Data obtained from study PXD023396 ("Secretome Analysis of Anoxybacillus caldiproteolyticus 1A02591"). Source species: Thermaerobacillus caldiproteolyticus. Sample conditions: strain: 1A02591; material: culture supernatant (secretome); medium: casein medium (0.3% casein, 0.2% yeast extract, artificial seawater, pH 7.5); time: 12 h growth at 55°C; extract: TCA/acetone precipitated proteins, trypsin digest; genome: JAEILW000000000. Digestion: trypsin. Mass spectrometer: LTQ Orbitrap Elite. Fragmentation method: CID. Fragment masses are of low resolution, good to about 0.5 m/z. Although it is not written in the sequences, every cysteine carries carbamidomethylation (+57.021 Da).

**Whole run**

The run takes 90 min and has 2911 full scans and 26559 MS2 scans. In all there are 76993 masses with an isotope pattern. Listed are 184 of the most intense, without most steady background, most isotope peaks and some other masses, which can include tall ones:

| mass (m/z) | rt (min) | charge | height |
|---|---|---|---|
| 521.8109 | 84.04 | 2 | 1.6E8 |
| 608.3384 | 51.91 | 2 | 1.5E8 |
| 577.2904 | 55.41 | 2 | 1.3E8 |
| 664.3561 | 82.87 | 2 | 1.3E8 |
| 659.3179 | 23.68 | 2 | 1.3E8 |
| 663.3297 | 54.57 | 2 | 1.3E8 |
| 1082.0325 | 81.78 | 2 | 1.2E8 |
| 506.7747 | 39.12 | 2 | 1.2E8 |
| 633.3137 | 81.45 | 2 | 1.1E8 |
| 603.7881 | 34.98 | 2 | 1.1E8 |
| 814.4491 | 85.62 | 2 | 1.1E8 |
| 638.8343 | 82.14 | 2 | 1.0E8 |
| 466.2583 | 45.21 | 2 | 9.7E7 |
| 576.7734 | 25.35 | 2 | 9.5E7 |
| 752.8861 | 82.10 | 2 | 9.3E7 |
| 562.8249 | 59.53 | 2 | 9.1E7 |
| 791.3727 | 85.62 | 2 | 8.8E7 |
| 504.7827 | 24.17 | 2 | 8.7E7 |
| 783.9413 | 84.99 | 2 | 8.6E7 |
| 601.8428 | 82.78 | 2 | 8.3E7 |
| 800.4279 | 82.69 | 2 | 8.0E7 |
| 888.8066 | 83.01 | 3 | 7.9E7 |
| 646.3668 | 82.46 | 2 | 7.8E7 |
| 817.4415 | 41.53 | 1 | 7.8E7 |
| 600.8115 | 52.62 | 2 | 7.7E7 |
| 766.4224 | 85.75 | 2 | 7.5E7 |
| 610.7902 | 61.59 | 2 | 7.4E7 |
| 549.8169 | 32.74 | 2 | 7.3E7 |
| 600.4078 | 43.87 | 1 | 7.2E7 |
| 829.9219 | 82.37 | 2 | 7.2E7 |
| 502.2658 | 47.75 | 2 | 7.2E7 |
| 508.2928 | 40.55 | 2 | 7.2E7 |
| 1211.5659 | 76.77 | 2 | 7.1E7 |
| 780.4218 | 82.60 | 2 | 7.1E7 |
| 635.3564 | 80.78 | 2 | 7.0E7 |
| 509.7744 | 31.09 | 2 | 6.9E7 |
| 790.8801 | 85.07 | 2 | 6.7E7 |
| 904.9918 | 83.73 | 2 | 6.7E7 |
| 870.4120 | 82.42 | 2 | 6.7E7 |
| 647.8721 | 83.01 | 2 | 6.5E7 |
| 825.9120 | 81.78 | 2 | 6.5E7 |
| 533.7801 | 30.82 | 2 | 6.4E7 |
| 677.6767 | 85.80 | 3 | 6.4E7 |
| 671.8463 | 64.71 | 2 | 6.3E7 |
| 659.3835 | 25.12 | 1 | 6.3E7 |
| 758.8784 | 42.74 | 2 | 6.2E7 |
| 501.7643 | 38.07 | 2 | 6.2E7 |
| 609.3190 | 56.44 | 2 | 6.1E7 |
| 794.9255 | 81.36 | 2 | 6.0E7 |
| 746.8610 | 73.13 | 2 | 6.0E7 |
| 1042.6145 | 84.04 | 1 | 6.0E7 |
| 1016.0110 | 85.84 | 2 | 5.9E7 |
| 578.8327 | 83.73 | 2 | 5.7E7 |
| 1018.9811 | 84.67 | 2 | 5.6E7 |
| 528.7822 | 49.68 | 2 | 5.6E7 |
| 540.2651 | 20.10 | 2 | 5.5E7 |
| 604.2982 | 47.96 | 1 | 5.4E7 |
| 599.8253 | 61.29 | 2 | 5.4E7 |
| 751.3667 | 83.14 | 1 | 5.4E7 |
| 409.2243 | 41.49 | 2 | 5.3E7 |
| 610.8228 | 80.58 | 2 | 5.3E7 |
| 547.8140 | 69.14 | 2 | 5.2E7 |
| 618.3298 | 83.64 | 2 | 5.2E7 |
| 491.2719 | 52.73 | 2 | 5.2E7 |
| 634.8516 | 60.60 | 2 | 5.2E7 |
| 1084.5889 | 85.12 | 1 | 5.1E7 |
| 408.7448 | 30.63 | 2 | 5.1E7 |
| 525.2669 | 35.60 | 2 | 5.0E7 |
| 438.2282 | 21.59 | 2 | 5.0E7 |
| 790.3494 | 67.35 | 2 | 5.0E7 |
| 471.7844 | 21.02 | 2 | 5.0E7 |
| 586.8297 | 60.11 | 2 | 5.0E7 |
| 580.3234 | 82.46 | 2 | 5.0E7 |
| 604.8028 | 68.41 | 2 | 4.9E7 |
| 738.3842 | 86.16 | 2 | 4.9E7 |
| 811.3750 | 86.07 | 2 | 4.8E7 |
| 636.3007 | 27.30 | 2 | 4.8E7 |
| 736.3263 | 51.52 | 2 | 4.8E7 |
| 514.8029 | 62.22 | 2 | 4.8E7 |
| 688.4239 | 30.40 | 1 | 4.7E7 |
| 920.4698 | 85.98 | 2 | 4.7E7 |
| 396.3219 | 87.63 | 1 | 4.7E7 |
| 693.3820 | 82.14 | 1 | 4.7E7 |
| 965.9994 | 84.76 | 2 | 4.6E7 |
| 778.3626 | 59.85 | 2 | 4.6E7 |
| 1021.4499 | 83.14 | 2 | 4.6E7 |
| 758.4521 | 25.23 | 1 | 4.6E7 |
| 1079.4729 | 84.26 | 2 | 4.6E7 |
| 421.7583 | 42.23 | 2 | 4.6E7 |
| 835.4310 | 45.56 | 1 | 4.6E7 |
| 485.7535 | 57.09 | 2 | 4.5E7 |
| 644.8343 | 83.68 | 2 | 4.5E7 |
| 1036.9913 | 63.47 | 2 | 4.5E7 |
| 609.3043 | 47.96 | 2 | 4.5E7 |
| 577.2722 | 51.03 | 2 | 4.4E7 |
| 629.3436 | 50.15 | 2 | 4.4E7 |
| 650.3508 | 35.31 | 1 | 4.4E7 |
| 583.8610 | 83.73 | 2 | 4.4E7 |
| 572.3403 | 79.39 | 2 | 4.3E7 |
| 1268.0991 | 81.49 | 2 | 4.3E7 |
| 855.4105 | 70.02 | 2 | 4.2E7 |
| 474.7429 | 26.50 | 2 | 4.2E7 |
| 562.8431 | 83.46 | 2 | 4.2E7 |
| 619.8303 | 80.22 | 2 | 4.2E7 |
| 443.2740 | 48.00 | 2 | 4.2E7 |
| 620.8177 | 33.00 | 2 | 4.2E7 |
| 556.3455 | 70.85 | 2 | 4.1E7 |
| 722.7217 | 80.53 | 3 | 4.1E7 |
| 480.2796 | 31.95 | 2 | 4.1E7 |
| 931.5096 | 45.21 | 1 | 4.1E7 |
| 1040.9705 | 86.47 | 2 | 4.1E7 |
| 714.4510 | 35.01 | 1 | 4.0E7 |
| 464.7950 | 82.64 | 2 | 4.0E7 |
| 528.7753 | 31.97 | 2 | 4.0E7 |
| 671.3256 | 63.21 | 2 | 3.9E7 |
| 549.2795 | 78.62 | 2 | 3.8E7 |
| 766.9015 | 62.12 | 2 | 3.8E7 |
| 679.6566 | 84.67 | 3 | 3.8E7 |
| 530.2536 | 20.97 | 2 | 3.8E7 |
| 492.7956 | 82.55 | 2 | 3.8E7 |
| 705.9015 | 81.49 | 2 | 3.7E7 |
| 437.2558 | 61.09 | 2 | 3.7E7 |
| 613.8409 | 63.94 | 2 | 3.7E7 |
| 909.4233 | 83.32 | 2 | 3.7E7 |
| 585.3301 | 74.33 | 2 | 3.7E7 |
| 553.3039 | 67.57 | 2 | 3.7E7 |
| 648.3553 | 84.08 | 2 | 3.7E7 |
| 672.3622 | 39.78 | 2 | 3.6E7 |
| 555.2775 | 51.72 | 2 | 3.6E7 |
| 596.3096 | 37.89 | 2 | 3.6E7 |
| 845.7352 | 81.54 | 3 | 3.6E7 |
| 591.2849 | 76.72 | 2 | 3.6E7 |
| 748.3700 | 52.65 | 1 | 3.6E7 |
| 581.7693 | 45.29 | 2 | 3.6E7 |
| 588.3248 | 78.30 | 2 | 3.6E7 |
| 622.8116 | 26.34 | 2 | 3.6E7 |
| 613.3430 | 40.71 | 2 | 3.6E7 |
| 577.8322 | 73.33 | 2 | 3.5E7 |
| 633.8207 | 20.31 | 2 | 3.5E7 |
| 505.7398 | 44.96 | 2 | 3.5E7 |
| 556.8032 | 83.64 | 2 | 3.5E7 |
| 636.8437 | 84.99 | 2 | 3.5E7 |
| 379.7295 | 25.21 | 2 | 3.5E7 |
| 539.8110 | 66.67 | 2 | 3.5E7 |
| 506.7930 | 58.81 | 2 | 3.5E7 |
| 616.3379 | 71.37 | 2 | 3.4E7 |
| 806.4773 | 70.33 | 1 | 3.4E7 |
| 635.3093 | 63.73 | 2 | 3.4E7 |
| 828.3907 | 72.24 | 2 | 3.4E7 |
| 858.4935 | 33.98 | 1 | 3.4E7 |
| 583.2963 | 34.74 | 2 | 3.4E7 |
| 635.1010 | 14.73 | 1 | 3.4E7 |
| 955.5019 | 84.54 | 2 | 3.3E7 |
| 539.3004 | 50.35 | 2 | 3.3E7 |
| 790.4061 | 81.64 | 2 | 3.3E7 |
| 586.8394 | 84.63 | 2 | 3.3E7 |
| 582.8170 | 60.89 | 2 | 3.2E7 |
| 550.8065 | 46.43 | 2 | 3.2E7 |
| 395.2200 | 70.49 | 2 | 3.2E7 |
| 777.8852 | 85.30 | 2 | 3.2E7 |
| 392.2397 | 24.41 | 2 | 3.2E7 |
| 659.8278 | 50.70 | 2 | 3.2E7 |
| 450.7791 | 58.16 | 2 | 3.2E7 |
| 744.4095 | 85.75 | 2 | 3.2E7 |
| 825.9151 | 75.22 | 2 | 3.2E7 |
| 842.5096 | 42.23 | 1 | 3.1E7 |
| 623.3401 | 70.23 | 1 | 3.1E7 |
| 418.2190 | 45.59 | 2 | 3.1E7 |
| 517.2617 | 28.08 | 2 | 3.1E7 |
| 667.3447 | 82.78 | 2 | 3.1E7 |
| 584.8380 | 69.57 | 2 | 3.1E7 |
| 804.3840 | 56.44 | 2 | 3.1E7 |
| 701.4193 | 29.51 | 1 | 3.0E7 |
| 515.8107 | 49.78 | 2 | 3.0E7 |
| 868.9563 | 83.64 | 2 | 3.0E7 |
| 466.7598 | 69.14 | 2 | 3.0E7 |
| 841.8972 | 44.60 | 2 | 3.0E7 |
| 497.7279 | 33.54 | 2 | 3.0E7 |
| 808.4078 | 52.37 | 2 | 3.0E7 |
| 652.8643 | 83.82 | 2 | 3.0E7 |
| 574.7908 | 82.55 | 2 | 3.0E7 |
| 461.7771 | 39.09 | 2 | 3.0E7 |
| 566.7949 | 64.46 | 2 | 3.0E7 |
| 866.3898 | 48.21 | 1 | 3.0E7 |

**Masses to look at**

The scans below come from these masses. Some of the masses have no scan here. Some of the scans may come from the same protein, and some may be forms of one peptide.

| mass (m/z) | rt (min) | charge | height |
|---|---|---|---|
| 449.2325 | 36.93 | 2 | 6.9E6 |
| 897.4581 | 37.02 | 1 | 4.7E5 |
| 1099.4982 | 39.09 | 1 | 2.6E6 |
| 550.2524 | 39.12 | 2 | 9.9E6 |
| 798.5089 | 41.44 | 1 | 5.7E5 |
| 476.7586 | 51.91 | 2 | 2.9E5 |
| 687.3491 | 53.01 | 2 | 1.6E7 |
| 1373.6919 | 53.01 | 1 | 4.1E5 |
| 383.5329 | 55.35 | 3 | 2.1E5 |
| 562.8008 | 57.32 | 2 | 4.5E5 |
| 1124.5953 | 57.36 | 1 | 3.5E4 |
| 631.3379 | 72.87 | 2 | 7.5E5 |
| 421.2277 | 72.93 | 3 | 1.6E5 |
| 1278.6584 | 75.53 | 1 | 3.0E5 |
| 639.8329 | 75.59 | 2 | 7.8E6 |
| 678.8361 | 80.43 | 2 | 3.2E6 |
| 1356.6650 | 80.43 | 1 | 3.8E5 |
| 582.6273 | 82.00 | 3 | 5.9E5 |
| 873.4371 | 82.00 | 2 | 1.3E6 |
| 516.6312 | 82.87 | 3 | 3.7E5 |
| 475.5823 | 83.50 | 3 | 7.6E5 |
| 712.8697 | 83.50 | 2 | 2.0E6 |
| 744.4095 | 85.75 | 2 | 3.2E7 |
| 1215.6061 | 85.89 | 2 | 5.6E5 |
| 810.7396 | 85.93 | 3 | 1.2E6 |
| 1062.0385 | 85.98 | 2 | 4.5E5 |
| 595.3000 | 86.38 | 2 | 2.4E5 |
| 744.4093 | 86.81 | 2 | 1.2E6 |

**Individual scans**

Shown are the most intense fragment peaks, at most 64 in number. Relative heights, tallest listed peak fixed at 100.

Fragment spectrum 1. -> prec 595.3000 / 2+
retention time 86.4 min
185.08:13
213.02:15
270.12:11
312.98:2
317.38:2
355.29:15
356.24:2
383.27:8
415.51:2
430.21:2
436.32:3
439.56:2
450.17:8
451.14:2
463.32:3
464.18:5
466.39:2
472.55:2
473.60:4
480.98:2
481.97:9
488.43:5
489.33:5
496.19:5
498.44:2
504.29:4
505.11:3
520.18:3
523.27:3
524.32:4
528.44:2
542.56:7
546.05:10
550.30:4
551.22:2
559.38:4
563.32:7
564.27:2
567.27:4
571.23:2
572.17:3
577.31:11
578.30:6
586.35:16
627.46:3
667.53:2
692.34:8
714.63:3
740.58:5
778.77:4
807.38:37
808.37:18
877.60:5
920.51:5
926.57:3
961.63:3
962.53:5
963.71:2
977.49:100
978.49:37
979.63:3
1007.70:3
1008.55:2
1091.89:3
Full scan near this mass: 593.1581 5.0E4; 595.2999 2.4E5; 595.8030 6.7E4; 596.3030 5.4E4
Identified fragments:
| m/z | ion |
|---|---|
| 450.17 | y3 |
| 563.32 | y4 |
| 692.34 | y5 |
| 807.38 | y6 |
| 920.51 | y7 |
| 977.49 | y8 |
| 546.05 | y9²⁺ |
| 213.02 | b2 |
| 270.12 | b3 |
| 383.27 | b4 |
| 498.44 | b5 |
| 627.46 | b6 |
| 740.58 | b7 |
| 877.60 | b8 |
| 1008.55 | b9 |
| 185.08 | a2 |
| 355.29 | a4 |
| 586.35 | parent-H2O²⁺ |
| 451.14 | y3 isotope |
| 564.27 | y4 isotope |
| 808.37 | y6 isotope |
| 978.49 | y8 isotope |
Candidates, best first:
* VLGIDELHMY, probability 99%
From: Oligopeptidase F (HNR31_001708, A0A7V9Z6F6, Thermaerobacillus caldiproteolyticus)

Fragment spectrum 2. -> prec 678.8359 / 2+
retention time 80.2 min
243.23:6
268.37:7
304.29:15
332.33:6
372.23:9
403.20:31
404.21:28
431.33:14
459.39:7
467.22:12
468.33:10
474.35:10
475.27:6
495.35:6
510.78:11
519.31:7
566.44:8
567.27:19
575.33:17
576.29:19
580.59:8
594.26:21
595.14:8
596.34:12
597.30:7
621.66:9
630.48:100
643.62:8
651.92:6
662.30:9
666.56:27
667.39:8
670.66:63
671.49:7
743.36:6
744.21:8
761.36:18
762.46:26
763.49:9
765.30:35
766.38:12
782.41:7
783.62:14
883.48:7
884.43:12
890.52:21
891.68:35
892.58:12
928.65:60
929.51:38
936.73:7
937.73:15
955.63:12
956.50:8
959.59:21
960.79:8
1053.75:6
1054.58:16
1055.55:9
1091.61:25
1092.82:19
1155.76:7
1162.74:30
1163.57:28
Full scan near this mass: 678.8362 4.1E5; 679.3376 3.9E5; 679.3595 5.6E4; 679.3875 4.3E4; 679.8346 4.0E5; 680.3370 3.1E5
Identified fragments:
| m/z | ion |
|---|---|
| 304.29 | y2 |
| 403.20 | y3 |
| 474.35 | y4 |
| 575.33 | y5 |
| 761.36 | y7 |
| 890.52 | y8 |
| 467.22 | b4 |
| 596.34 | b5 |
| 782.41 | b7 |
| 883.48 | b8 |
| 743.36 | y7-H2O |
| 765.30 | b7-NH3 |
| 670.66 | parent-NH3²⁺ |
| 766.38 | b7-NH3 isotope |
Candidates, best first:
* (-17.03)-QILEEGETAVER, probability 99%
From: Oligopeptidase F (HNR31_001708, A0A7V9Z6F6, Thermaerobacillus caldiproteolyticus)

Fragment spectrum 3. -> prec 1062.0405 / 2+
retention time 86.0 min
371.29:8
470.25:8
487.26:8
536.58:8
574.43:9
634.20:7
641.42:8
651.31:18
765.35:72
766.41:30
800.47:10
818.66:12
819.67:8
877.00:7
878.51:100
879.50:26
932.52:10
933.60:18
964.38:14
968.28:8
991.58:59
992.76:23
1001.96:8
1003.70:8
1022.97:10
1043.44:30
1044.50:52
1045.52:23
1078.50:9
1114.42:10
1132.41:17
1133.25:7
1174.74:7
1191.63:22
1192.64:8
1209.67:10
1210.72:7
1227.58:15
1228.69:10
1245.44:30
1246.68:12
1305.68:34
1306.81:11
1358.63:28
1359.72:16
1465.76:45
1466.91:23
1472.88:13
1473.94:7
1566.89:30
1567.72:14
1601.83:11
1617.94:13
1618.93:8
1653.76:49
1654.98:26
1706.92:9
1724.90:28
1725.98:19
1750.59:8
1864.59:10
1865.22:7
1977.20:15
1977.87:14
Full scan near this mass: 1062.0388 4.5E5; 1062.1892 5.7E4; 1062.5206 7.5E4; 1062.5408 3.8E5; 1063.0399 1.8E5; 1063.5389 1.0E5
Identified fragments:
| m/z | ion |
|---|---|
| 651.31 | y5 |
| 765.35 | y6 |
| 878.51 | y7 |
| 991.58 | y8 |
| 1191.63 | y10 |
| 1305.68 | y11 |
| 1465.76 | y12 |
| 1566.89 | y13 |
| 1653.76 | y14 |
| 1724.90 | y15 |
| 470.25 | b5 |
| 932.52 | b9 |
| 1132.41 | b11 |
| 1245.44 | b12 |
| 1358.63 | b13 |
| 1750.59 | b16 |
| 634.20 | y5-NH3 |
| 1174.74 | y10-NH3 |
| 1003.70 | y18-H2O²⁺ |
| 641.42 | b7-NH3 |
| 800.47 | b8-H2O |
| 1043.44 | b10-H2O |
| 1114.42 | b11-H2O |
| 1227.58 | b12-H2O |
| 371.29 | a4 |
| 1044.50 | b10-NH3 or y9-H2O |
| 766.41 | y6 isotope |
| 879.50 | y7 isotope |
| 992.76 | y8 isotope |
| 1133.25 | b11 isotope |
| 1192.64 | y10 isotope |
| 1228.69 | b12-H2O isotope |
| 1306.81 | y11 isotope |
| 1359.72 | b13 isotope |
| 1466.91 | y12 isotope |
| 1567.72 | y13 isotope |
| 1725.98 | y15 isotope |
Candidates, best first:
* VAEVASTCNEALLNDYLLK, probability 99%
From: Oligopeptidase F (HNR31_001708, A0A7V9Z6F6, Thermaerobacillus caldiproteolyticus)

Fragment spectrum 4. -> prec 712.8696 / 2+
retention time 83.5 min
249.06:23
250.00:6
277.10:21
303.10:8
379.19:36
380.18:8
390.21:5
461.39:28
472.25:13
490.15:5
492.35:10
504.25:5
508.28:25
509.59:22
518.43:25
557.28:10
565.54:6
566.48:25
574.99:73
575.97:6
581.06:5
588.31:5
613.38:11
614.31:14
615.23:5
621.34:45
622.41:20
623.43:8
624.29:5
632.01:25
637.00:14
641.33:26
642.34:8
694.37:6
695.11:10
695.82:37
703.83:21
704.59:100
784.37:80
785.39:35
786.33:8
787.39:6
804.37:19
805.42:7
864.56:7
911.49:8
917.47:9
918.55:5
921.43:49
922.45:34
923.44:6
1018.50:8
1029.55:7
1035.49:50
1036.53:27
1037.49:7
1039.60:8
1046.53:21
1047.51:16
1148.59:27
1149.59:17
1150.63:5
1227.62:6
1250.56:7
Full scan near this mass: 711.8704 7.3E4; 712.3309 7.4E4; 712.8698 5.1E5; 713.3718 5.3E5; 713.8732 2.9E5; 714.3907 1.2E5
Identified fragments:
| m/z | ion |
|---|---|
| 379.19 | y3 |
| 508.28 | y4 |
| 621.34 | y5 |
| 784.37 | y6 |
| 921.43 | y7 |
| 461.39 | y7²⁺ |
| 1035.49 | y8 |
| 518.43 | y8²⁺ |
| 1148.59 | y9 |
| 574.99 | y9²⁺ |
| 277.10 | b2 |
| 390.21 | b3 |
| 504.25 | b4 |
| 641.33 | b5 |
| 804.37 | b6 |
| 917.47 | b7 |
| 1046.53 | b8 |
| 1250.56 | b10 |
| 490.15 | y4-H2O |
| 1029.55 | b8-NH3 |
| 249.06 | a2 |
| 613.38 | a5 |
| 1018.50 | y8-NH3 or a8 |
| 703.83 | parent-H2O²⁺ |
| 380.18 | y3 isotope |
| 622.41 | y5 isotope |
| 642.34 | b5 isotope |
| 785.39 | y6 isotope |
| 805.42 | b6 isotope |
| 918.55 | b7 isotope |
| 922.45 | y7 isotope |
| 1036.53 | y8 isotope |
| 1047.51 | b8 isotope |
| 1149.59 | y9 isotope |
Candidates, best first:
* YLLNHYLEGFR, probability 99%
From: Oligopeptidase F (HNR31_001708, A0A7V9Z6F6, Thermaerobacillus caldiproteolyticus)

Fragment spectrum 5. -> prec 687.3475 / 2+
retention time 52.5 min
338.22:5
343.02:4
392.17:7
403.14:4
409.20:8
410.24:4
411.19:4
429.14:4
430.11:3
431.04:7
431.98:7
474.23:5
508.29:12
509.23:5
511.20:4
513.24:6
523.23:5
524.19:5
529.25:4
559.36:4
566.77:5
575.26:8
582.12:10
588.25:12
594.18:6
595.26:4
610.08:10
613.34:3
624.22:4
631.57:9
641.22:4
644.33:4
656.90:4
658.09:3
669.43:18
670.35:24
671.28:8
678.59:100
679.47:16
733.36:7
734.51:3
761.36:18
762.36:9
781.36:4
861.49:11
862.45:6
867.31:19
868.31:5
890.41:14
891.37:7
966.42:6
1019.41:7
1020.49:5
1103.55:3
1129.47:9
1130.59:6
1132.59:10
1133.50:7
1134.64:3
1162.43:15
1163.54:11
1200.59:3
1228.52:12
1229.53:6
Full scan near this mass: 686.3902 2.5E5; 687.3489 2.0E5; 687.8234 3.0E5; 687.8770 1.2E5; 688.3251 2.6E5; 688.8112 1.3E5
Relative to scan 2, the neutral mass is about 17.02 Da heavier. Recurring here: that scan's y3, y4, y5, y7 and y8. Moved by the same mass: scan 2's b5 to 613.34.
Identified fragments:
| m/z | ion |
|---|---|
| 403.14 | y3 |
| 474.23 | y4 |
| 575.26 | y5 |
| 761.36 | y7 |
| 890.41 | y8 |
| 1019.41 | y9 |
| 1132.59 | y10 |
| 566.77 | y10²⁺ |
| 613.34 | b5 |
| 670.35 | b6 |
| 1228.52 | y11-NH3 |
| 338.22 | b3-NH3 |
| 781.36 | b7-H2O |
| 678.59 | parent-H2O²⁺ |
| 671.28 | b6 isotope |
| 762.36 | y7 isotope |
| 891.37 | y8 isotope |
| 1020.49 | y9 isotope |
| 1133.50 | y10 isotope |
| 1229.53 | y11-NH3 isotope |
Candidates, best first:
* QILEEGETAVER, probability 99%
From: Oligopeptidase F (HNR31_001708, A0A7V9Z6F6, Thermaerobacillus caldiproteolyticus)

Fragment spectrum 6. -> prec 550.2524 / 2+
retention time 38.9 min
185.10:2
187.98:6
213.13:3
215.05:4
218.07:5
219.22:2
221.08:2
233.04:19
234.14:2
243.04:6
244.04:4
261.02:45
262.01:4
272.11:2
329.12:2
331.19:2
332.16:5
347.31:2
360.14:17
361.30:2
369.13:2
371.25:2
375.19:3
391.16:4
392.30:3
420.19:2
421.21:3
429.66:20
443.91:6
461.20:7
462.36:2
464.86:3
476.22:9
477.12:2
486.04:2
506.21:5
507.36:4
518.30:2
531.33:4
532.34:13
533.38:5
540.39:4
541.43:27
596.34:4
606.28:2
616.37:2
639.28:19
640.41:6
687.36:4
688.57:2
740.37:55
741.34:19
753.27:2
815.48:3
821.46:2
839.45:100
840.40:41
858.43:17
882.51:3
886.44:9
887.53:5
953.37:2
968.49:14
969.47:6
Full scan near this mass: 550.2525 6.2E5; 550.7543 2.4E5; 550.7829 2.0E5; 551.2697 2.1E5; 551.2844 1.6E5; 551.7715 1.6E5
Identified fragments:
| m/z | ion |
|---|---|
| 218.07 | y2 |
| 347.31 | y3 |
| 476.22 | y4 |
| 639.28 | y5 |
| 740.37 | y6 |
| 839.45 | y7 |
| 968.49 | y8 |
| 261.02 | b2 |
| 360.14 | b3 |
| 461.20 | b4 |
| 753.27 | b6 |
| 953.37 | b8 |
| 329.12 | y3-H2O |
| 243.04 | b2-H2O |
| 606.28 | b5-H2O |
| 233.04 | a2 |
| 332.16 | a3 |
| 541.43 | parent-H2O²⁺ |
| 361.30 | b3 isotope |
| 462.36 | b4 isotope |
| 477.12 | y4 isotope |
| 640.41 | y5 isotope |
| 741.34 | y6 isotope |
| 840.40 | y7 isotope |
| 969.47 | y8 isotope |
Candidates, best first:
* MEVTYEEAK, probability 99%
From: Oligopeptidase F (HNR31_001708, A0A7V9Z6F6, Thermaerobacillus caldiproteolyticus)

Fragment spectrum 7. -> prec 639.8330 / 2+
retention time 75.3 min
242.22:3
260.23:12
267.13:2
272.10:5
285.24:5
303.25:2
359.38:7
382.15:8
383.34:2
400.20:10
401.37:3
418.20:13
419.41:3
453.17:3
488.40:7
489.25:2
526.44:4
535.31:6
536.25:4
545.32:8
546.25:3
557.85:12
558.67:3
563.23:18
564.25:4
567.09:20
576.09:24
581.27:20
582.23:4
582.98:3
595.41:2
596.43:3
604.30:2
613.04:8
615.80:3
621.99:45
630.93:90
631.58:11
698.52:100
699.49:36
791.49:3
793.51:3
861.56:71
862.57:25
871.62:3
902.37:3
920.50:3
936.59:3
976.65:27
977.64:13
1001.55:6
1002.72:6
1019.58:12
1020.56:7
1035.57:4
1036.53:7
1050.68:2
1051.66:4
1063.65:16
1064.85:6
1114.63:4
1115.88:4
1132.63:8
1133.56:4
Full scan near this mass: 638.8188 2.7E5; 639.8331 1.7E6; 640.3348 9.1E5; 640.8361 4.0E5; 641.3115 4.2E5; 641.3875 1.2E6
Identified fragments:
| m/z | ion |
|---|---|
| 260.23 | y2 |
| 359.38 | y3 |
| 488.40 | y4 |
| 698.52 | y6 |
| 861.56 | y7 |
| 976.65 | y8 |
| 1063.65 | y9 |
| 576.09 | y10²⁺ |
| 303.25 | b4 |
| 418.20 | b5 |
| 581.27 | b6 |
| 791.49 | b8 |
| 920.50 | b9 |
| 1019.58 | b10 |
| 242.22 | y2-H2O |
| 567.09 | y10-H2O²⁺ |
| 285.24 | b4-H2O |
| 400.20 | b5-H2O |
| 563.23 | b6-H2O |
| 902.37 | b9-H2O |
| 1001.55 | b10-H2O |
| 1114.63 | b11-H2O |
| 630.93 | parent-H2O²⁺ |
| 401.37 | b5-H2O isotope |
| 489.25 | y4 isotope |
| 564.25 | b6-H2O isotope |
| 582.23 | b6 isotope |
| 699.49 | y6 isotope |
| 862.57 | y7 isotope |
| 977.64 | y8 isotope |
| 1020.56 | b10 isotope |
| 1064.85 | y9 isotope |
Candidates, best first:
* AGSSDYPIEVLK, probability 99%
From: Oligopeptidase F (HNR31_001708, A0A7V9Z6F6, Thermaerobacillus caldiproteolyticus)

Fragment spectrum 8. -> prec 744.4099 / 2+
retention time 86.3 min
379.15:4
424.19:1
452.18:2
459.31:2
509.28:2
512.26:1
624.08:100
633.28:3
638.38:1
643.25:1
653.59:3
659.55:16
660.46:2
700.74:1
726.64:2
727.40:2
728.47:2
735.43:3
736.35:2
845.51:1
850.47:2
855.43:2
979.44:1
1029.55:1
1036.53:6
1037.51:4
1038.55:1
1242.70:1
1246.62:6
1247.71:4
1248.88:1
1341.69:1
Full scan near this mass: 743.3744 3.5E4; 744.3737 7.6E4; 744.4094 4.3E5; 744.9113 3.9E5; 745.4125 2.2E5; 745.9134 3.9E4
Identified fragments:
| m/z | ion |
|---|---|
| 459.31 | y4 |
| 850.47 | y7 |
| 1036.53 | y9 |
| 1246.62 | y11 |
| 624.08 | y11²⁺ |
| 659.55 | y12²⁺ |
| 509.28 | b6 |
| 638.38 | b7 |
| 1029.55 | b10 |
| 1242.70 | b12 |
| 1341.69 | b13 |
| 1037.51 | y9 isotope |
| 1247.71 | y11 isotope |
Candidates, best first:
* GLAPLGEDYLNVVK, probability 99%
From: Oligopeptidase F (HNR31_001708, A0A7V9Z6F6, Thermaerobacillus caldiproteolyticus)

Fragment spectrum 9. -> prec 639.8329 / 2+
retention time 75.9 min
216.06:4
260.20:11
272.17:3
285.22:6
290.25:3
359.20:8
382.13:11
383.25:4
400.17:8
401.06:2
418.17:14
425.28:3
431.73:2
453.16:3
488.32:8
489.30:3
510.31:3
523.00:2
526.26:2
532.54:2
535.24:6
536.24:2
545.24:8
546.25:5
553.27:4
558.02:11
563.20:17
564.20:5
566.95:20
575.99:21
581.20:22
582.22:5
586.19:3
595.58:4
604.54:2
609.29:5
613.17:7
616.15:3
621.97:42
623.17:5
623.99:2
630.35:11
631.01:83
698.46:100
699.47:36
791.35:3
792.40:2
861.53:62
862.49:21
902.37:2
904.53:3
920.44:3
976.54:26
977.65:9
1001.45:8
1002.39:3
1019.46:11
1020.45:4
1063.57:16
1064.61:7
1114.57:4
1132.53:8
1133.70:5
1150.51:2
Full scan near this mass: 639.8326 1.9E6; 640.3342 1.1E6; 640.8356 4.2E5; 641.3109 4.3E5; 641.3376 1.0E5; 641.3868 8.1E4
Same precursor as scan 7. Recurring here: scan 7's y2, y3, y4, y6, y7, y8, y9 and y10²⁺.
Identified fragments:
| m/z | ion |
|---|---|
| 260.20 | y2 |
| 359.20 | y3 |
| 488.32 | y4 |
| 698.46 | y6 |
| 861.53 | y7 |
| 976.54 | y8 |
| 1063.57 | y9 |
| 1150.51 | y10 |
| 575.99 | y10²⁺ |
| 216.06 | b3 |
| 418.17 | b5 |
| 581.20 | b6 |
| 791.35 | b8 |
| 920.44 | b9 |
| 1019.46 | b10 |
| 1132.53 | b11 |
| 566.95 | y10-H2O²⁺ |
| 285.22 | b4-H2O |
| 400.17 | b5-H2O |
| 563.20 | b6-H2O |
| 902.37 | b9-H2O |
| 1001.45 | b10-H2O |
| 1114.57 | b11-H2O |
| 553.27 | a6 |
| 631.01 | parent-H2O²⁺ |
| 401.06 | b5-H2O isotope |
| 489.30 | y4 isotope |
| 564.20 | b6-H2O isotope |
| 582.22 | b6 isotope |
| 699.47 | y6 isotope |
| 792.40 | b8 isotope |
| 862.49 | y7 isotope |
| 977.65 | y8 isotope |
| 1002.39 | b10-H2O isotope |
| 1020.45 | b10 isotope |
| 1064.61 | y9 isotope |
| 1133.70 | b11 isotope |
Candidates, best first:
* AGSSDYPIEVLK, probability 99%
From: Oligopeptidase F (HNR31_001708, A0A7V9Z6F6, Thermaerobacillus caldiproteolyticus)

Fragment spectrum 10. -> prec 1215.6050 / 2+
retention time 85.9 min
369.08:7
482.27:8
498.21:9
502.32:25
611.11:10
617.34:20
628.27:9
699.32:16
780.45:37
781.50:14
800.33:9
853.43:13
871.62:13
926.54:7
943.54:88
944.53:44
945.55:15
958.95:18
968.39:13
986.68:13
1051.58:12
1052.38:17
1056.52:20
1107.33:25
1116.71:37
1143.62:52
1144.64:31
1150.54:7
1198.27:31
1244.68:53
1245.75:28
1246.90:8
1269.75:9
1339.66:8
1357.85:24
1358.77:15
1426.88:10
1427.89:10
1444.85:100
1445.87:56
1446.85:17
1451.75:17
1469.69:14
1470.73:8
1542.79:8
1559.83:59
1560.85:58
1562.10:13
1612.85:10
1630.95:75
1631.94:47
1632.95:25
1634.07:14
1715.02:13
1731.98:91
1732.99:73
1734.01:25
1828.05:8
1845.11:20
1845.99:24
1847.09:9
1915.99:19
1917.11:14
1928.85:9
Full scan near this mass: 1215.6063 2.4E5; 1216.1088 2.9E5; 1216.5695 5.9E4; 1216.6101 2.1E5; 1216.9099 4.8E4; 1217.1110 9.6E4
Identified fragments:
| m/z | ion |
|---|---|
| 502.32 | y4 |
| 617.34 | y5 |
| 780.45 | y6 |
| 943.54 | y7 |
| 1143.62 | y9 |
| 1244.68 | y10 |
| 1357.85 | y11 |
| 1444.85 | y12 |
| 1559.83 | y13 |
| 1630.95 | y14 |
| 1731.98 | y15 |
| 1845.11 | y16 |
| 1915.99 | y17 |
| 1051.58 | y19²⁺ |
| 699.32 | b7 |
| 800.33 | b8 |
| 871.62 | b9 |
| 1928.85 | b18 |
| 926.54 | y7-NH3 |
| 1339.66 | y11-H2O |
| 1426.88 | y12-H2O |
| 1542.79 | y13-NH3 |
| 1612.85 | y14-H2O |
| 1828.05 | y16-NH3 |
| 1107.33 | y20-H2O²⁺ |
| 369.08 | b4-NH3 |
| 498.21 | b5-NH3 |
| 853.43 | b9-H2O |
| 968.39 | b10-H2O |
| 1469.69 | b15-H2O |
| 1056.52 | y8 or b11-NH3 |
| 781.50 | y6 isotope |
| 944.53 | y7 isotope |
| 1144.64 | y9 isotope |
| 1245.75 | y10 isotope |
| 1358.77 | y11 isotope |
| 1445.87 | y12 isotope |
| 1560.85 | y13 isotope |
| 1631.94 | y14 isotope |
| 1732.99 | y15 isotope |
| 1845.99 | y16 isotope |
| 1917.11 | y17 isotope |
Candidates, best first:
* AQEGEALTADSLTSIYYDLNKK, probability 99%
From: Oligopeptidase F (HNR31_001708, A0A7V9Z6F6, Thermaerobacillus caldiproteolyticus)

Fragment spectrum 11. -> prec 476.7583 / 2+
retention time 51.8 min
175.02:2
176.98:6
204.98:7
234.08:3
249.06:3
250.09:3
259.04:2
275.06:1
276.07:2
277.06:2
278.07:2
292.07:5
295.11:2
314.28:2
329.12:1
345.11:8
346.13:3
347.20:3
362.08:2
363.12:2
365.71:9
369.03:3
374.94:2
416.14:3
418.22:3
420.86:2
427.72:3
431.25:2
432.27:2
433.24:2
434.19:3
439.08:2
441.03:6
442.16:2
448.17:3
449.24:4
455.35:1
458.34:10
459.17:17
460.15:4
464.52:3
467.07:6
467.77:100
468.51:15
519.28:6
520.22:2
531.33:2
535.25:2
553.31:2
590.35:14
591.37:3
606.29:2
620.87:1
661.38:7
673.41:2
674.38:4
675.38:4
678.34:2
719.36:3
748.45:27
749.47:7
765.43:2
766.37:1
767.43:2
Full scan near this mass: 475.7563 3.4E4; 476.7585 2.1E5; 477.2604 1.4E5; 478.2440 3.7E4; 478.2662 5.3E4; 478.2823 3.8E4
Identified fragments:
| m/z | ion |
|---|---|
| 234.08 | y2 |
| 347.20 | y3 |
| 418.22 | y4 |
| 519.28 | y5 |
| 590.35 | y6 |
| 661.38 | y7 |
| 748.45 | y8 |
| 204.98 | b2 |
| 292.07 | b3 |
| 363.12 | b4 |
| 434.19 | b5 |
| 535.25 | b6 |
| 719.36 | b8 |
| 365.71 | y8-H2O²⁺ |
| 345.11 | b4-H2O |
| 416.14 | b5-H2O |
| 176.98 | a2 |
| 467.77 | parent-H2O²⁺ |
| 468.51 | parent-NH3²⁺ |
| 520.22 | y5 isotope |
| 591.37 | y6 isotope |
| 749.47 | y8 isotope |
Candidates, best first:
* GFSAATALSK, probability 99%
From: Oligopeptidase F (HNR31_001708, A0A7V9Z6F6, Thermaerobacillus caldiproteolyticus)

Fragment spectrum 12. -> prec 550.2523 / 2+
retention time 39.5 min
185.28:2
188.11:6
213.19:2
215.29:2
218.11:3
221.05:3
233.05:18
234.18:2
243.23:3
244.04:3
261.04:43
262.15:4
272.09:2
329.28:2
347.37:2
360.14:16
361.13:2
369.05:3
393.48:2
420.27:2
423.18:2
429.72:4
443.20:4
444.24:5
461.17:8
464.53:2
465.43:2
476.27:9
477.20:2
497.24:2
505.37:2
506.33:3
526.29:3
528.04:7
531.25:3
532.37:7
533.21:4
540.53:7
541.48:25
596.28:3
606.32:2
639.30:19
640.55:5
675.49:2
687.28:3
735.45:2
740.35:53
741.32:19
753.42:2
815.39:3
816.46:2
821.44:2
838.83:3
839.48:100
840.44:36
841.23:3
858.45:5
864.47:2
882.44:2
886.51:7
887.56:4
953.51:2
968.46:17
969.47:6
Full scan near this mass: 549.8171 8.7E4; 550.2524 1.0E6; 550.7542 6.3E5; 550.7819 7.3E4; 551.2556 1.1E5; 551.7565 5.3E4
The same precursor as scan 6. Recurring here: that scan's b3, b4, y2, y4, y5, y6, y7 and y8.
Identified fragments:
| m/z | ion |
|---|---|
| 218.11 | y2 |
| 476.27 | y4 |
| 639.30 | y5 |
| 740.35 | y6 |
| 839.48 | y7 |
| 968.46 | y8 |
| 261.04 | b2 |
| 360.14 | b3 |
| 461.17 | b4 |
| 821.44 | y7-H2O |
| 243.23 | b2-H2O |
| 443.20 | b4-H2O |
| 606.32 | b5-H2O |
| 233.05 | a2 |
| 596.28 | a5 |
| 541.48 | parent-H2O²⁺ |
| 361.13 | b3 isotope |
| 477.20 | y4 isotope |
| 741.32 | y6 isotope |
| 840.44 | y7 isotope |
| 969.47 | y8 isotope |
Candidates, best first:
* MEVTYEEAK, probability 99%
From: Oligopeptidase F (HNR31_001708, A0A7V9Z6F6, Thermaerobacillus caldiproteolyticus)

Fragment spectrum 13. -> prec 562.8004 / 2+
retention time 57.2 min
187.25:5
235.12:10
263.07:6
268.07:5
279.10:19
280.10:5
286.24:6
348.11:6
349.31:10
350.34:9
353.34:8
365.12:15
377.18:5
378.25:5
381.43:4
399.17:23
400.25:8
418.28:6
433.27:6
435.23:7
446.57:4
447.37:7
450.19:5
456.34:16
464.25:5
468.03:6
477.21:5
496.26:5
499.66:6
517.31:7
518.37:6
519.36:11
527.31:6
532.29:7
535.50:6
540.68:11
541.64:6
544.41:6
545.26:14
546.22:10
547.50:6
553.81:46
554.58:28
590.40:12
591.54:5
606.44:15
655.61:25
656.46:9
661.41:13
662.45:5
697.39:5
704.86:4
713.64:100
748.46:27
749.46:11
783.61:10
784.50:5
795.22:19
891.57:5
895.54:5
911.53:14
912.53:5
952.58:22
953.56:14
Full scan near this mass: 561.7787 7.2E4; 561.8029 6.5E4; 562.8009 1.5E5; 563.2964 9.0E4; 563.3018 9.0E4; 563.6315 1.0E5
Relative to scan 11, this peptide measures about 172.08 Da heavier. Shared peaks include that scan's y4, y5, y6, y7 and y8. Shifted by that mass: scan 11's b2 to 377.18 (b4 here), b3 to 464.25 (b5 here), b5 to 606.44 (b7 here), b8 to 891.57 (b10 here).
Identified fragments:
| m/z | ion |
|---|---|
| 418.28 | y4 |
| 519.36 | y5 |
| 590.40 | y6 |
| 661.41 | y7 |
| 748.46 | y8 |
| 895.54 | y9 |
| 952.58 | y10 |
| 527.31 | y11²⁺ |
| 377.18 | b4 |
| 464.25 | b5 |
| 606.44 | b7 |
| 891.57 | b10 |
| 517.31 | b6-H2O |
| 349.31 | a4 |
| 553.81 | parent-H2O²⁺ |
| 591.54 | y6 isotope |
| 662.45 | y7 isotope |
| 749.46 | y8 isotope |
| 953.56 | y10 isotope |
Candidates, best first:
* ATGFSAATALSK, probability 99%
From: Oligopeptidase F (HNR31_001708, A0A7V9Z6F6, Thermaerobacillus caldiproteolyticus)

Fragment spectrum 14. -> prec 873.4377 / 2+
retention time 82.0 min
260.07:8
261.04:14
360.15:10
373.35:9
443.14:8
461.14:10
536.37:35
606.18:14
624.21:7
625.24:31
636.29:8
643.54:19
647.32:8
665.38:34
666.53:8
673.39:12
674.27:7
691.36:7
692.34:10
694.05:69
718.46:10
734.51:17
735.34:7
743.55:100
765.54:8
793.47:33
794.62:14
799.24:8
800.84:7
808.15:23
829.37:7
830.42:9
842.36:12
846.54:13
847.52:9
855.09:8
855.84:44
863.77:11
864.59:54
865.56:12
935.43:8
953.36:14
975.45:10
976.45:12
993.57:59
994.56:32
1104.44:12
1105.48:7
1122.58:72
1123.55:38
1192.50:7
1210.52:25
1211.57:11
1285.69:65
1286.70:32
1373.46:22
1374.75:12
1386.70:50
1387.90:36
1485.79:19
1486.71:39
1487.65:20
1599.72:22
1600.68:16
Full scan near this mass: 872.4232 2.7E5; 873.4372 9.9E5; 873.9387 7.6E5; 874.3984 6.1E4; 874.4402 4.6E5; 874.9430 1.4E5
Compared with scan 6, this peptide measures about 646.37 Da heavier. Recurring here: scan 6's b2, b3, b4 and b8. Shifted by that mass: that scan's y3 to 993.57 (y8 here), y4 to 1122.58 (y9 here), y5 to 1285.69 (y10 here), y6 to 1386.70 (y11 here), y7 to 1485.79 (y12 here).
Identified fragments:
| m/z | ion |
|---|---|
| 260.07 | y2 |
| 373.35 | y3 |
| 536.37 | y4 |
| 665.38 | y5 |
| 793.47 | y6 |
| 993.57 | y8 |
| 1122.58 | y9 |
| 1285.69 | y10 |
| 643.54 | y10²⁺ |
| 1386.70 | y11 |
| 694.05 | y11²⁺ |
| 1485.79 | y12 |
| 743.55 | y12²⁺ |
| 808.15 | y13²⁺ |
| 261.04 | b2 |
| 360.15 | b3 |
| 461.14 | b4 |
| 624.21 | b5 |
| 953.36 | b8 |
| 1210.52 | b10 |
| 1373.46 | b11 |
| 1486.71 | b12 |
| 1599.72 | b13 |
| 800.84 | b13²⁺ |
| 647.32 | y5-H2O |
| 846.54 | y7-H2O |
| 975.45 | y8-H2O |
| 976.45 | y8-NH3 |
| 734.51 | y12-H2O²⁺ |
| 443.14 | b4-H2O |
| 606.18 | b5-H2O |
| 935.43 | b8-H2O |
| 1192.50 | b10-H2O |
| 666.53 | y5 isotope |
| 794.62 | y6 isotope |
| 994.56 | y8 isotope |
| 1123.55 | y9 isotope |
| 1211.57 | b10 isotope |
| 1286.70 | y10 isotope |
| 1487.65 | b12 isotope |
| 1600.68 | b13 isotope |
Candidates, best first:
* MEVTYEEAKEYLLK, probability 99%
From: Oligopeptidase F (HNR31_001708, A0A7V9Z6F6, Thermaerobacillus caldiproteolyticus)

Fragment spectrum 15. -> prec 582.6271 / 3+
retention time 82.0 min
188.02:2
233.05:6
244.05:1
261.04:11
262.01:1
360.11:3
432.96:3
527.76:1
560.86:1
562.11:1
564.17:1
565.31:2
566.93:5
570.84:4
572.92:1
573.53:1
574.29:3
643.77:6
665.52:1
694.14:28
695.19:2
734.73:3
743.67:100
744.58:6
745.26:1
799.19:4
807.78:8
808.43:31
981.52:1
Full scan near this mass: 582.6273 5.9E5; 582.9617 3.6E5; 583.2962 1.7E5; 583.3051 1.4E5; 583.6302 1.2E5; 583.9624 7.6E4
Same neutral mass as scan 14, at another charge and at about the same time. Shared peaks include scan 14's b2, b3, y10²⁺, y11²⁺, y12²⁺ and y13²⁺.
Identified fragments:
| m/z | ion |
|---|---|
| 643.77 | y10²⁺ |
| 694.14 | y11²⁺ |
| 743.67 | y12²⁺ |
| 807.78 | y13²⁺ |
| 261.04 | b2 |
| 360.11 | b3 |
| 233.05 | a2 |
Candidates, best first:
* MEVTYEEAKEYLLK, probability 99%
From: Oligopeptidase F (HNR31_001708, A0A7V9Z6F6, Thermaerobacillus caldiproteolyticus)

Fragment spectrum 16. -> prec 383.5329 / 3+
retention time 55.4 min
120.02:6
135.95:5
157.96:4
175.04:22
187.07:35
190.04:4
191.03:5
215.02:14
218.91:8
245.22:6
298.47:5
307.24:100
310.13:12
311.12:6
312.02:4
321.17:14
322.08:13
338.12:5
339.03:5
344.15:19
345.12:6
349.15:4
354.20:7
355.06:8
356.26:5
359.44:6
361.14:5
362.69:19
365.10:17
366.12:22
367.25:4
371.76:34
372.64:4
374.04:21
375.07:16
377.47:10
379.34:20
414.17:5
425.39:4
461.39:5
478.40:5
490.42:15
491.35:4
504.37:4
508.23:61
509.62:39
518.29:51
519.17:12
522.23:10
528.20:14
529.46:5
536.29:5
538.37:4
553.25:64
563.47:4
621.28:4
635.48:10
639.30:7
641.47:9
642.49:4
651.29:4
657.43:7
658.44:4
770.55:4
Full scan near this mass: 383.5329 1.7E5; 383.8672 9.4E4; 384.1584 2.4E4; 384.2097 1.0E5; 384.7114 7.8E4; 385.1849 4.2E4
Relative to scan 4, this peptide measures about 276.15 Da lighter. The peaks in common include that scan's y4, y5 and y8²⁺. Moved by the same mass: that scan's b5 to 365.10 (b3 here), b6 to 528.20 (b4 here).
Identified fragments:
| m/z | ion |
|---|---|
| 175.04 | y1 |
| 322.08 | y2 |
| 508.23 | y4 |
| 621.28 | y5 |
| 518.29 | y8²⁺ |
| 365.10 | b3 |
| 528.20 | b4 |
| 321.17 | b5²⁺ |
| 414.17 | b7²⁺ |
| 361.14 | y3-H2O |
| 120.02 | imm. F |
| 135.95 | imm. Y |
Candidates, best first:
* LNHYLEGFR, probability 99%
From: Oligopeptidase F (HNR31_001708, A0A7V9Z6F6, Thermaerobacillus caldiproteolyticus)

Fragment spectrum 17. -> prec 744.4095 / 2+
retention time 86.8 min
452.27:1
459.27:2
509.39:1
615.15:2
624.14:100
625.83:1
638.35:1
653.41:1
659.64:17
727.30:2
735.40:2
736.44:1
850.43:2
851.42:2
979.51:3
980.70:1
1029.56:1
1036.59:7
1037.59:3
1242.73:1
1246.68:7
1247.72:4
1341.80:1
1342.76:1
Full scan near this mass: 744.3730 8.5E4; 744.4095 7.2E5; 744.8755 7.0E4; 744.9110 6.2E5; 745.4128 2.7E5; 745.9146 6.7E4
The same precursor as scan 8. Shared peaks include that scan's b12, b13, y4, y7, y9, y11, y11²⁺ and y12²⁺.
Identified fragments:
| m/z | ion |
|---|---|
| 459.27 | y4 |
| 850.43 | y7 |
| 979.51 | y8 |
| 1036.59 | y9 |
| 1246.68 | y11 |
| 624.14 | y11²⁺ |
| 659.64 | y12²⁺ |
| 452.27 | b5 |
| 638.35 | b7 |
| 1029.56 | b10 |
| 1242.73 | b12 |
| 1341.80 | b13 |
| 851.42 | y7 isotope |
| 980.70 | y8 isotope |
| 1037.59 | y9 isotope |
| 1247.72 | y11 isotope |
| 1342.76 | b13 isotope |
Candidates, best first:
* GLAPLGEDYLNVVK, probability 99%
From: Oligopeptidase F (HNR31_001708, A0A7V9Z6F6, Thermaerobacillus caldiproteolyticus)

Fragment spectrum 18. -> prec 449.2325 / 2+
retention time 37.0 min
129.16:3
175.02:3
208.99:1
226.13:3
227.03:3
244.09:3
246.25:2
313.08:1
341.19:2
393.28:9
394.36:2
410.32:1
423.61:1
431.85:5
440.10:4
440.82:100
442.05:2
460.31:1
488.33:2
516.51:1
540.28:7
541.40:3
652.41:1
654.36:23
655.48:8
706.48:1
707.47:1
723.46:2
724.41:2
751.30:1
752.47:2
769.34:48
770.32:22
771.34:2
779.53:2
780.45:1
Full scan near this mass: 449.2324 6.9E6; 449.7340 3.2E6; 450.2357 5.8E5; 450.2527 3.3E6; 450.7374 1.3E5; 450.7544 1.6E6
Identified fragments:
| m/z | ion |
|---|---|
| 175.02 | y1 |
| 246.25 | y2 |
| 393.28 | y3 |
| 540.28 | y4 |
| 654.36 | y5 |
| 769.34 | y6 |
| 244.09 | b2 |
| 723.46 | b6 |
| 752.47 | y6-NH3 |
| 226.13 | b2-H2O |
| 341.19 | b3-NH3 |
| 488.33 | b4-NH3 |
| 394.36 | y3 isotope |
| 541.40 | y4 isotope |
| 655.48 | y5 isotope |
| 770.32 | y6 isotope |
Candidates, best first:
* KDNFFAR, probability 99%
From: Oligopeptidase F (HNR31_001708, A0A7V9Z6F6, Thermaerobacillus caldiproteolyticus)

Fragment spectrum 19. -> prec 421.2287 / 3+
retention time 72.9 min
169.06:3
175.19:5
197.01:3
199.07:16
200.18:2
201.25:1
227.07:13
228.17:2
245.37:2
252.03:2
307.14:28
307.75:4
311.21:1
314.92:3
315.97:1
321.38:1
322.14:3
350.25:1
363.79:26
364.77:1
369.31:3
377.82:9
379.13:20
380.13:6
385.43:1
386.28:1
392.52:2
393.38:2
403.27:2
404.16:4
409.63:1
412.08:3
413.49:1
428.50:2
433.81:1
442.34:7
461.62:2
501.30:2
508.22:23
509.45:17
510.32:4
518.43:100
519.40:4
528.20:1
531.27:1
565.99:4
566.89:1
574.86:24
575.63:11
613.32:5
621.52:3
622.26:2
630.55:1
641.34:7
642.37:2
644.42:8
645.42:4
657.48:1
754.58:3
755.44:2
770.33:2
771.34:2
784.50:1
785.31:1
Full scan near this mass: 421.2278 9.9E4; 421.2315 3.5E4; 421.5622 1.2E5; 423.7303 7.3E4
Against scan 16, the neutral mass is about 113.09 Da heavier. Shared peaks include that scan's y1, y2, y4 and y8²⁺. Shifted by that mass, divided by the ion's charge: that scan's b4 to 641.34 (b5 here), b5²⁺ to 377.82 (b6²⁺ here).
Identified fragments:
| m/z | ion |
|---|---|
| 175.19 | y1 |
| 322.14 | y2 |
| 379.13 | y3 |
| 508.22 | y4 |
| 518.43 | y8²⁺ |
| 574.86 | y9²⁺ |
| 227.07 | b2 |
| 641.34 | b5 |
| 754.58 | b6 |
| 377.82 | b6²⁺ |
| 442.34 | b7²⁺ |
| 199.07 | a2 |
| 380.13 | y3 isotope |
| 642.37 | b5 isotope |
Candidates, best first:
* LLNHYLEGFR, probability 99%
From: Oligopeptidase F (HNR31_001708, A0A7V9Z6F6, Thermaerobacillus caldiproteolyticus)

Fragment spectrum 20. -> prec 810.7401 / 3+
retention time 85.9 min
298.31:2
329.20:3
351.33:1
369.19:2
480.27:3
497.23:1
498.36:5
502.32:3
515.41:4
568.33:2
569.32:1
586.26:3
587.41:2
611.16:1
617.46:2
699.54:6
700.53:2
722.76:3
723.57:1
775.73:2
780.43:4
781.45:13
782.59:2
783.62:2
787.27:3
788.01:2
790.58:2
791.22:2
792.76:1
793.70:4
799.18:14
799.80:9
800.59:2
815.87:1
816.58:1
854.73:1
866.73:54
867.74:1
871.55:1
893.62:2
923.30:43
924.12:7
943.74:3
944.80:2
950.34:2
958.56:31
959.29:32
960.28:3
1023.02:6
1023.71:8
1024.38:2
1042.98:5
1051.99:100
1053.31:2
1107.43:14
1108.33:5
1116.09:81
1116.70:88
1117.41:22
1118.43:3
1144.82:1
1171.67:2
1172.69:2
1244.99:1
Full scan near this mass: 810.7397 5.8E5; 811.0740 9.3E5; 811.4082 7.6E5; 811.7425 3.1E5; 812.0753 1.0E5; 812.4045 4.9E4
Same neutral mass as scan 10, in a different charge state and at about the same time. Recurring here: that scan's b7, y4, y5, y7 and y19²⁺.
Identified fragments:
| m/z | ion |
|---|---|
| 502.32 | y4 |
| 617.46 | y5 |
| 943.74 | y7 |
| 866.73 | y15²⁺ |
| 923.30 | y16²⁺ |
| 958.56 | y17²⁺ |
| 1023.02 | y18²⁺ |
| 1051.99 | y19²⁺ |
| 1116.09 | y20²⁺ |
| 787.27 | y21³⁺ |
| 329.20 | b3 |
| 515.41 | b5 |
| 586.26 | b6 |
| 699.54 | b7 |
| 1107.43 | y20-H2O²⁺ |
| 781.45 | y21-H2O³⁺ |
| 498.36 | b5-NH3 |
| 568.33 | b6-H2O |
| 700.53 | b7 isotope |
| 944.80 | y7 isotope |
Candidates, best first:
* AQEGEALTADSLTSIYYDLNKK, probability 99%
From: Oligopeptidase F (HNR31_001708, A0A7V9Z6F6, Thermaerobacillus caldiproteolyticus)

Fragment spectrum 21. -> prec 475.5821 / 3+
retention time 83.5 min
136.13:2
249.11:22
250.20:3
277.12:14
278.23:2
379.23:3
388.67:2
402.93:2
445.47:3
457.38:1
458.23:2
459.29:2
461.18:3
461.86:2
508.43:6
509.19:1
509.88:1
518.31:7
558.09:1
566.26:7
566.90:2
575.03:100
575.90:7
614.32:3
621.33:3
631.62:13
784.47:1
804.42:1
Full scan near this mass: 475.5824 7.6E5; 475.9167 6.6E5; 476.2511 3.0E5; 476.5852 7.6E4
Same neutral mass as scan 4, at another charge and at about the same time. Shared peaks include that scan's b6, y3, y4, y5, y6, y7²⁺, y8²⁺ and y9²⁺.
Identified fragments:
| m/z | ion |
|---|---|
| 379.23 | y3 |
| 508.43 | y4 |
| 621.33 | y5 |
| 784.47 | y6 |
| 461.18 | y7²⁺ |
| 518.31 | y8²⁺ |
| 575.03 | y9²⁺ |
| 631.62 | y10²⁺ |
| 277.12 | b2 |
| 804.42 | b6 |
| 249.11 | a2 |
Candidates, best first:
* YLLNHYLEGFR, probability 99%
From: Oligopeptidase F (HNR31_001708, A0A7V9Z6F6, Thermaerobacillus caldiproteolyticus)

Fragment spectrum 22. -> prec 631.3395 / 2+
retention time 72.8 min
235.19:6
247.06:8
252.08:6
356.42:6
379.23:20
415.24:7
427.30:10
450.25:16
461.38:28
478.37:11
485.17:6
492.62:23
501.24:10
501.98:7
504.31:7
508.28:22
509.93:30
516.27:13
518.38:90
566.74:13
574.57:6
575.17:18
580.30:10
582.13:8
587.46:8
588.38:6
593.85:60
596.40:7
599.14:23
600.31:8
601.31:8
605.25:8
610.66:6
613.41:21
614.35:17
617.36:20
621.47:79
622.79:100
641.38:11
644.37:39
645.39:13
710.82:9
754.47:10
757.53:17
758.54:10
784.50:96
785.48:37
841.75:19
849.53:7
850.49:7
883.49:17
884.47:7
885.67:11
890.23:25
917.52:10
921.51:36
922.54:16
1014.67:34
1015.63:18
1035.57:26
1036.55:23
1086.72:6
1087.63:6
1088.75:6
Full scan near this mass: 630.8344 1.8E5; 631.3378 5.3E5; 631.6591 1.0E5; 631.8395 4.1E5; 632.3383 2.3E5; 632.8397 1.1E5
The same neutral mass as scan 19, in a different charge state and at about the same time. The peaks in common include scan 19's b5, b6, y3, y4 and y8²⁺.
Identified fragments:
| m/z | ion |
|---|---|
| 379.23 | y3 |
| 508.28 | y4 |
| 621.47 | y5 |
| 784.50 | y6 |
| 921.51 | y7 |
| 1035.57 | y8 |
| 518.38 | y8²⁺ |
| 478.37 | b4 |
| 641.38 | b5 |
| 754.47 | b6 |
| 883.49 | b7 |
| 1087.63 | b9 |
| 450.25 | a4 |
| 613.41 | a5 |
| 461.38 | b4-NH3 or y7²⁺ |
| 622.79 | parent-H2O²⁺ |
| 785.48 | y6 isotope |
| 884.47 | b7 isotope |
Candidates, best first:
* LLNHYLEGFR, probability 99%
From: Oligopeptidase F (HNR31_001708, A0A7V9Z6F6, Thermaerobacillus caldiproteolyticus)

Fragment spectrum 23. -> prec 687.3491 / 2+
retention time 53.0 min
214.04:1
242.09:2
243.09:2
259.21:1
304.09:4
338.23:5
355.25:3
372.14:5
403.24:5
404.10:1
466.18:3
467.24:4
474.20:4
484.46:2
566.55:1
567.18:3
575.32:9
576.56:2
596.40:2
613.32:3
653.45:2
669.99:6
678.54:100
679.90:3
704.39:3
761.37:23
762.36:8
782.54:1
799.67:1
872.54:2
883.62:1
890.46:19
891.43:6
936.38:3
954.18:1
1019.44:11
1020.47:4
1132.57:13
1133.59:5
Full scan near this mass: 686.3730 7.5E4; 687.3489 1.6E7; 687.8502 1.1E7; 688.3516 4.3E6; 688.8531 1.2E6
Same precursor as scan 5. The peaks in common include scan 5's b5, y3, y4, y5, y7, y8, y9 and y10.
Identified fragments:
| m/z | ion |
|---|---|
| 304.09 | y2 |
| 403.24 | y3 |
| 474.20 | y4 |
| 575.32 | y5 |
| 704.39 | y6 |
| 761.37 | y7 |
| 890.46 | y8 |
| 1019.44 | y9 |
| 1132.57 | y10 |
| 355.25 | b3 |
| 613.32 | b5 |
| 338.23 | b3-NH3 |
| 466.18 | b4-H2O |
| 467.24 | b4-NH3 |
| 596.40 | b5-NH3 |
| 678.54 | parent-H2O²⁺ |
| 404.10 | y3 isotope |
| 762.36 | y7 isotope |
| 891.43 | y8 isotope |
| 1020.47 | y9 isotope |
| 1133.59 | y10 isotope |
Candidates, best first:
* QILEEGETAVER, probability 99%
From: Oligopeptidase F (HNR31_001708, A0A7V9Z6F6, Thermaerobacillus caldiproteolyticus)

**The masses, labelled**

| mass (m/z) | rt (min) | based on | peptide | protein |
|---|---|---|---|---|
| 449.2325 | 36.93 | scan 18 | KDNFFAR | Oligopeptidase F (A0A7V9Z6F6) |
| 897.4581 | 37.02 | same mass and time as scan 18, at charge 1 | KDNFFAR | Oligopeptidase F (A0A7V9Z6F6) |
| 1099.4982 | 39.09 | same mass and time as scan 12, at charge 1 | MEVTYEEAK | Oligopeptidase F (A0A7V9Z6F6) |
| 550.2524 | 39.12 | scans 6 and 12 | MEVTYEEAK | Oligopeptidase F (A0A7V9Z6F6) |
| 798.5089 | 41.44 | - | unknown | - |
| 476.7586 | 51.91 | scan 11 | GFSAATALSK | Oligopeptidase F (A0A7V9Z6F6) |
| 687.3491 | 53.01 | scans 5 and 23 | QILEEGETAVER | Oligopeptidase F (A0A7V9Z6F6) |
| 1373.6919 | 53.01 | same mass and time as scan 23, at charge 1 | QILEEGETAVER | Oligopeptidase F (A0A7V9Z6F6) |
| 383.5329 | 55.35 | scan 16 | LNHYLEGFR | Oligopeptidase F (A0A7V9Z6F6) |
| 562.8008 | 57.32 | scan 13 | ATGFSAATALSK | Oligopeptidase F (A0A7V9Z6F6) |
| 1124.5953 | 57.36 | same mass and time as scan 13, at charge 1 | ATGFSAATALSK | Oligopeptidase F (A0A7V9Z6F6) |
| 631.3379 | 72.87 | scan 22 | LLNHYLEGFR | Oligopeptidase F (A0A7V9Z6F6) |
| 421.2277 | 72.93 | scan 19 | LLNHYLEGFR | Oligopeptidase F (A0A7V9Z6F6) |
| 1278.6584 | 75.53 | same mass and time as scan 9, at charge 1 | AGSSDYPIEVLK | Oligopeptidase F (A0A7V9Z6F6) |
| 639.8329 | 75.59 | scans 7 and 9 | AGSSDYPIEVLK | Oligopeptidase F (A0A7V9Z6F6) |
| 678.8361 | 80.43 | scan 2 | (-17.03)-QILEEGETAVER | Oligopeptidase F (A0A7V9Z6F6) |
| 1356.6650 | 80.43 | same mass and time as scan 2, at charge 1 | (-17.03)-QILEEGETAVER | Oligopeptidase F (A0A7V9Z6F6) |
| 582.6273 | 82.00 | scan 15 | MEVTYEEAKEYLLK | Oligopeptidase F (A0A7V9Z6F6) |
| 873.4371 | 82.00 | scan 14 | MEVTYEEAKEYLLK | Oligopeptidase F (A0A7V9Z6F6) |
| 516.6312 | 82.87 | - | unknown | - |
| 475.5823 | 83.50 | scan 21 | YLLNHYLEGFR | Oligopeptidase F (A0A7V9Z6F6) |
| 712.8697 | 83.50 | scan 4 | YLLNHYLEGFR | Oligopeptidase F (A0A7V9Z6F6) |
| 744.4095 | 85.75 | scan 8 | GLAPLGEDYLNVVK | Oligopeptidase F (A0A7V9Z6F6) |
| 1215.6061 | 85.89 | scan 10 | AQEGEALTADSLTSIYYDLNKK | Oligopeptidase F (A0A7V9Z6F6) |
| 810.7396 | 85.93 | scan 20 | AQEGEALTADSLTSIYYDLNKK | Oligopeptidase F (A0A7V9Z6F6) |
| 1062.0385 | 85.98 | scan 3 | VAEVASTCNEALLNDYLLK | Oligopeptidase F (A0A7V9Z6F6) |
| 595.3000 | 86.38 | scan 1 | VLGIDELHMY | Oligopeptidase F (A0A7V9Z6F6) |
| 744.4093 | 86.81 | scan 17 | GLAPLGEDYLNVVK | Oligopeptidase F (A0A7V9Z6F6) |

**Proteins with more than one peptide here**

- Scans 1, 2, 3, 4, 5, 6, 7, 8, 9, 10, 11, 12, 13, 14, 15, 16, 17, 18, 19, 20, 21, 22 and 23: 14 peptides of Oligopeptidase F (HNR31_001708, A0A7V9Z6F6, Thermaerobacillus caldiproteolyticus). These scans cover residues 247-253, 299-308, 320-347, 421-439, 449-459, 479-500, 532-555 and 562-573 of its 605 residues.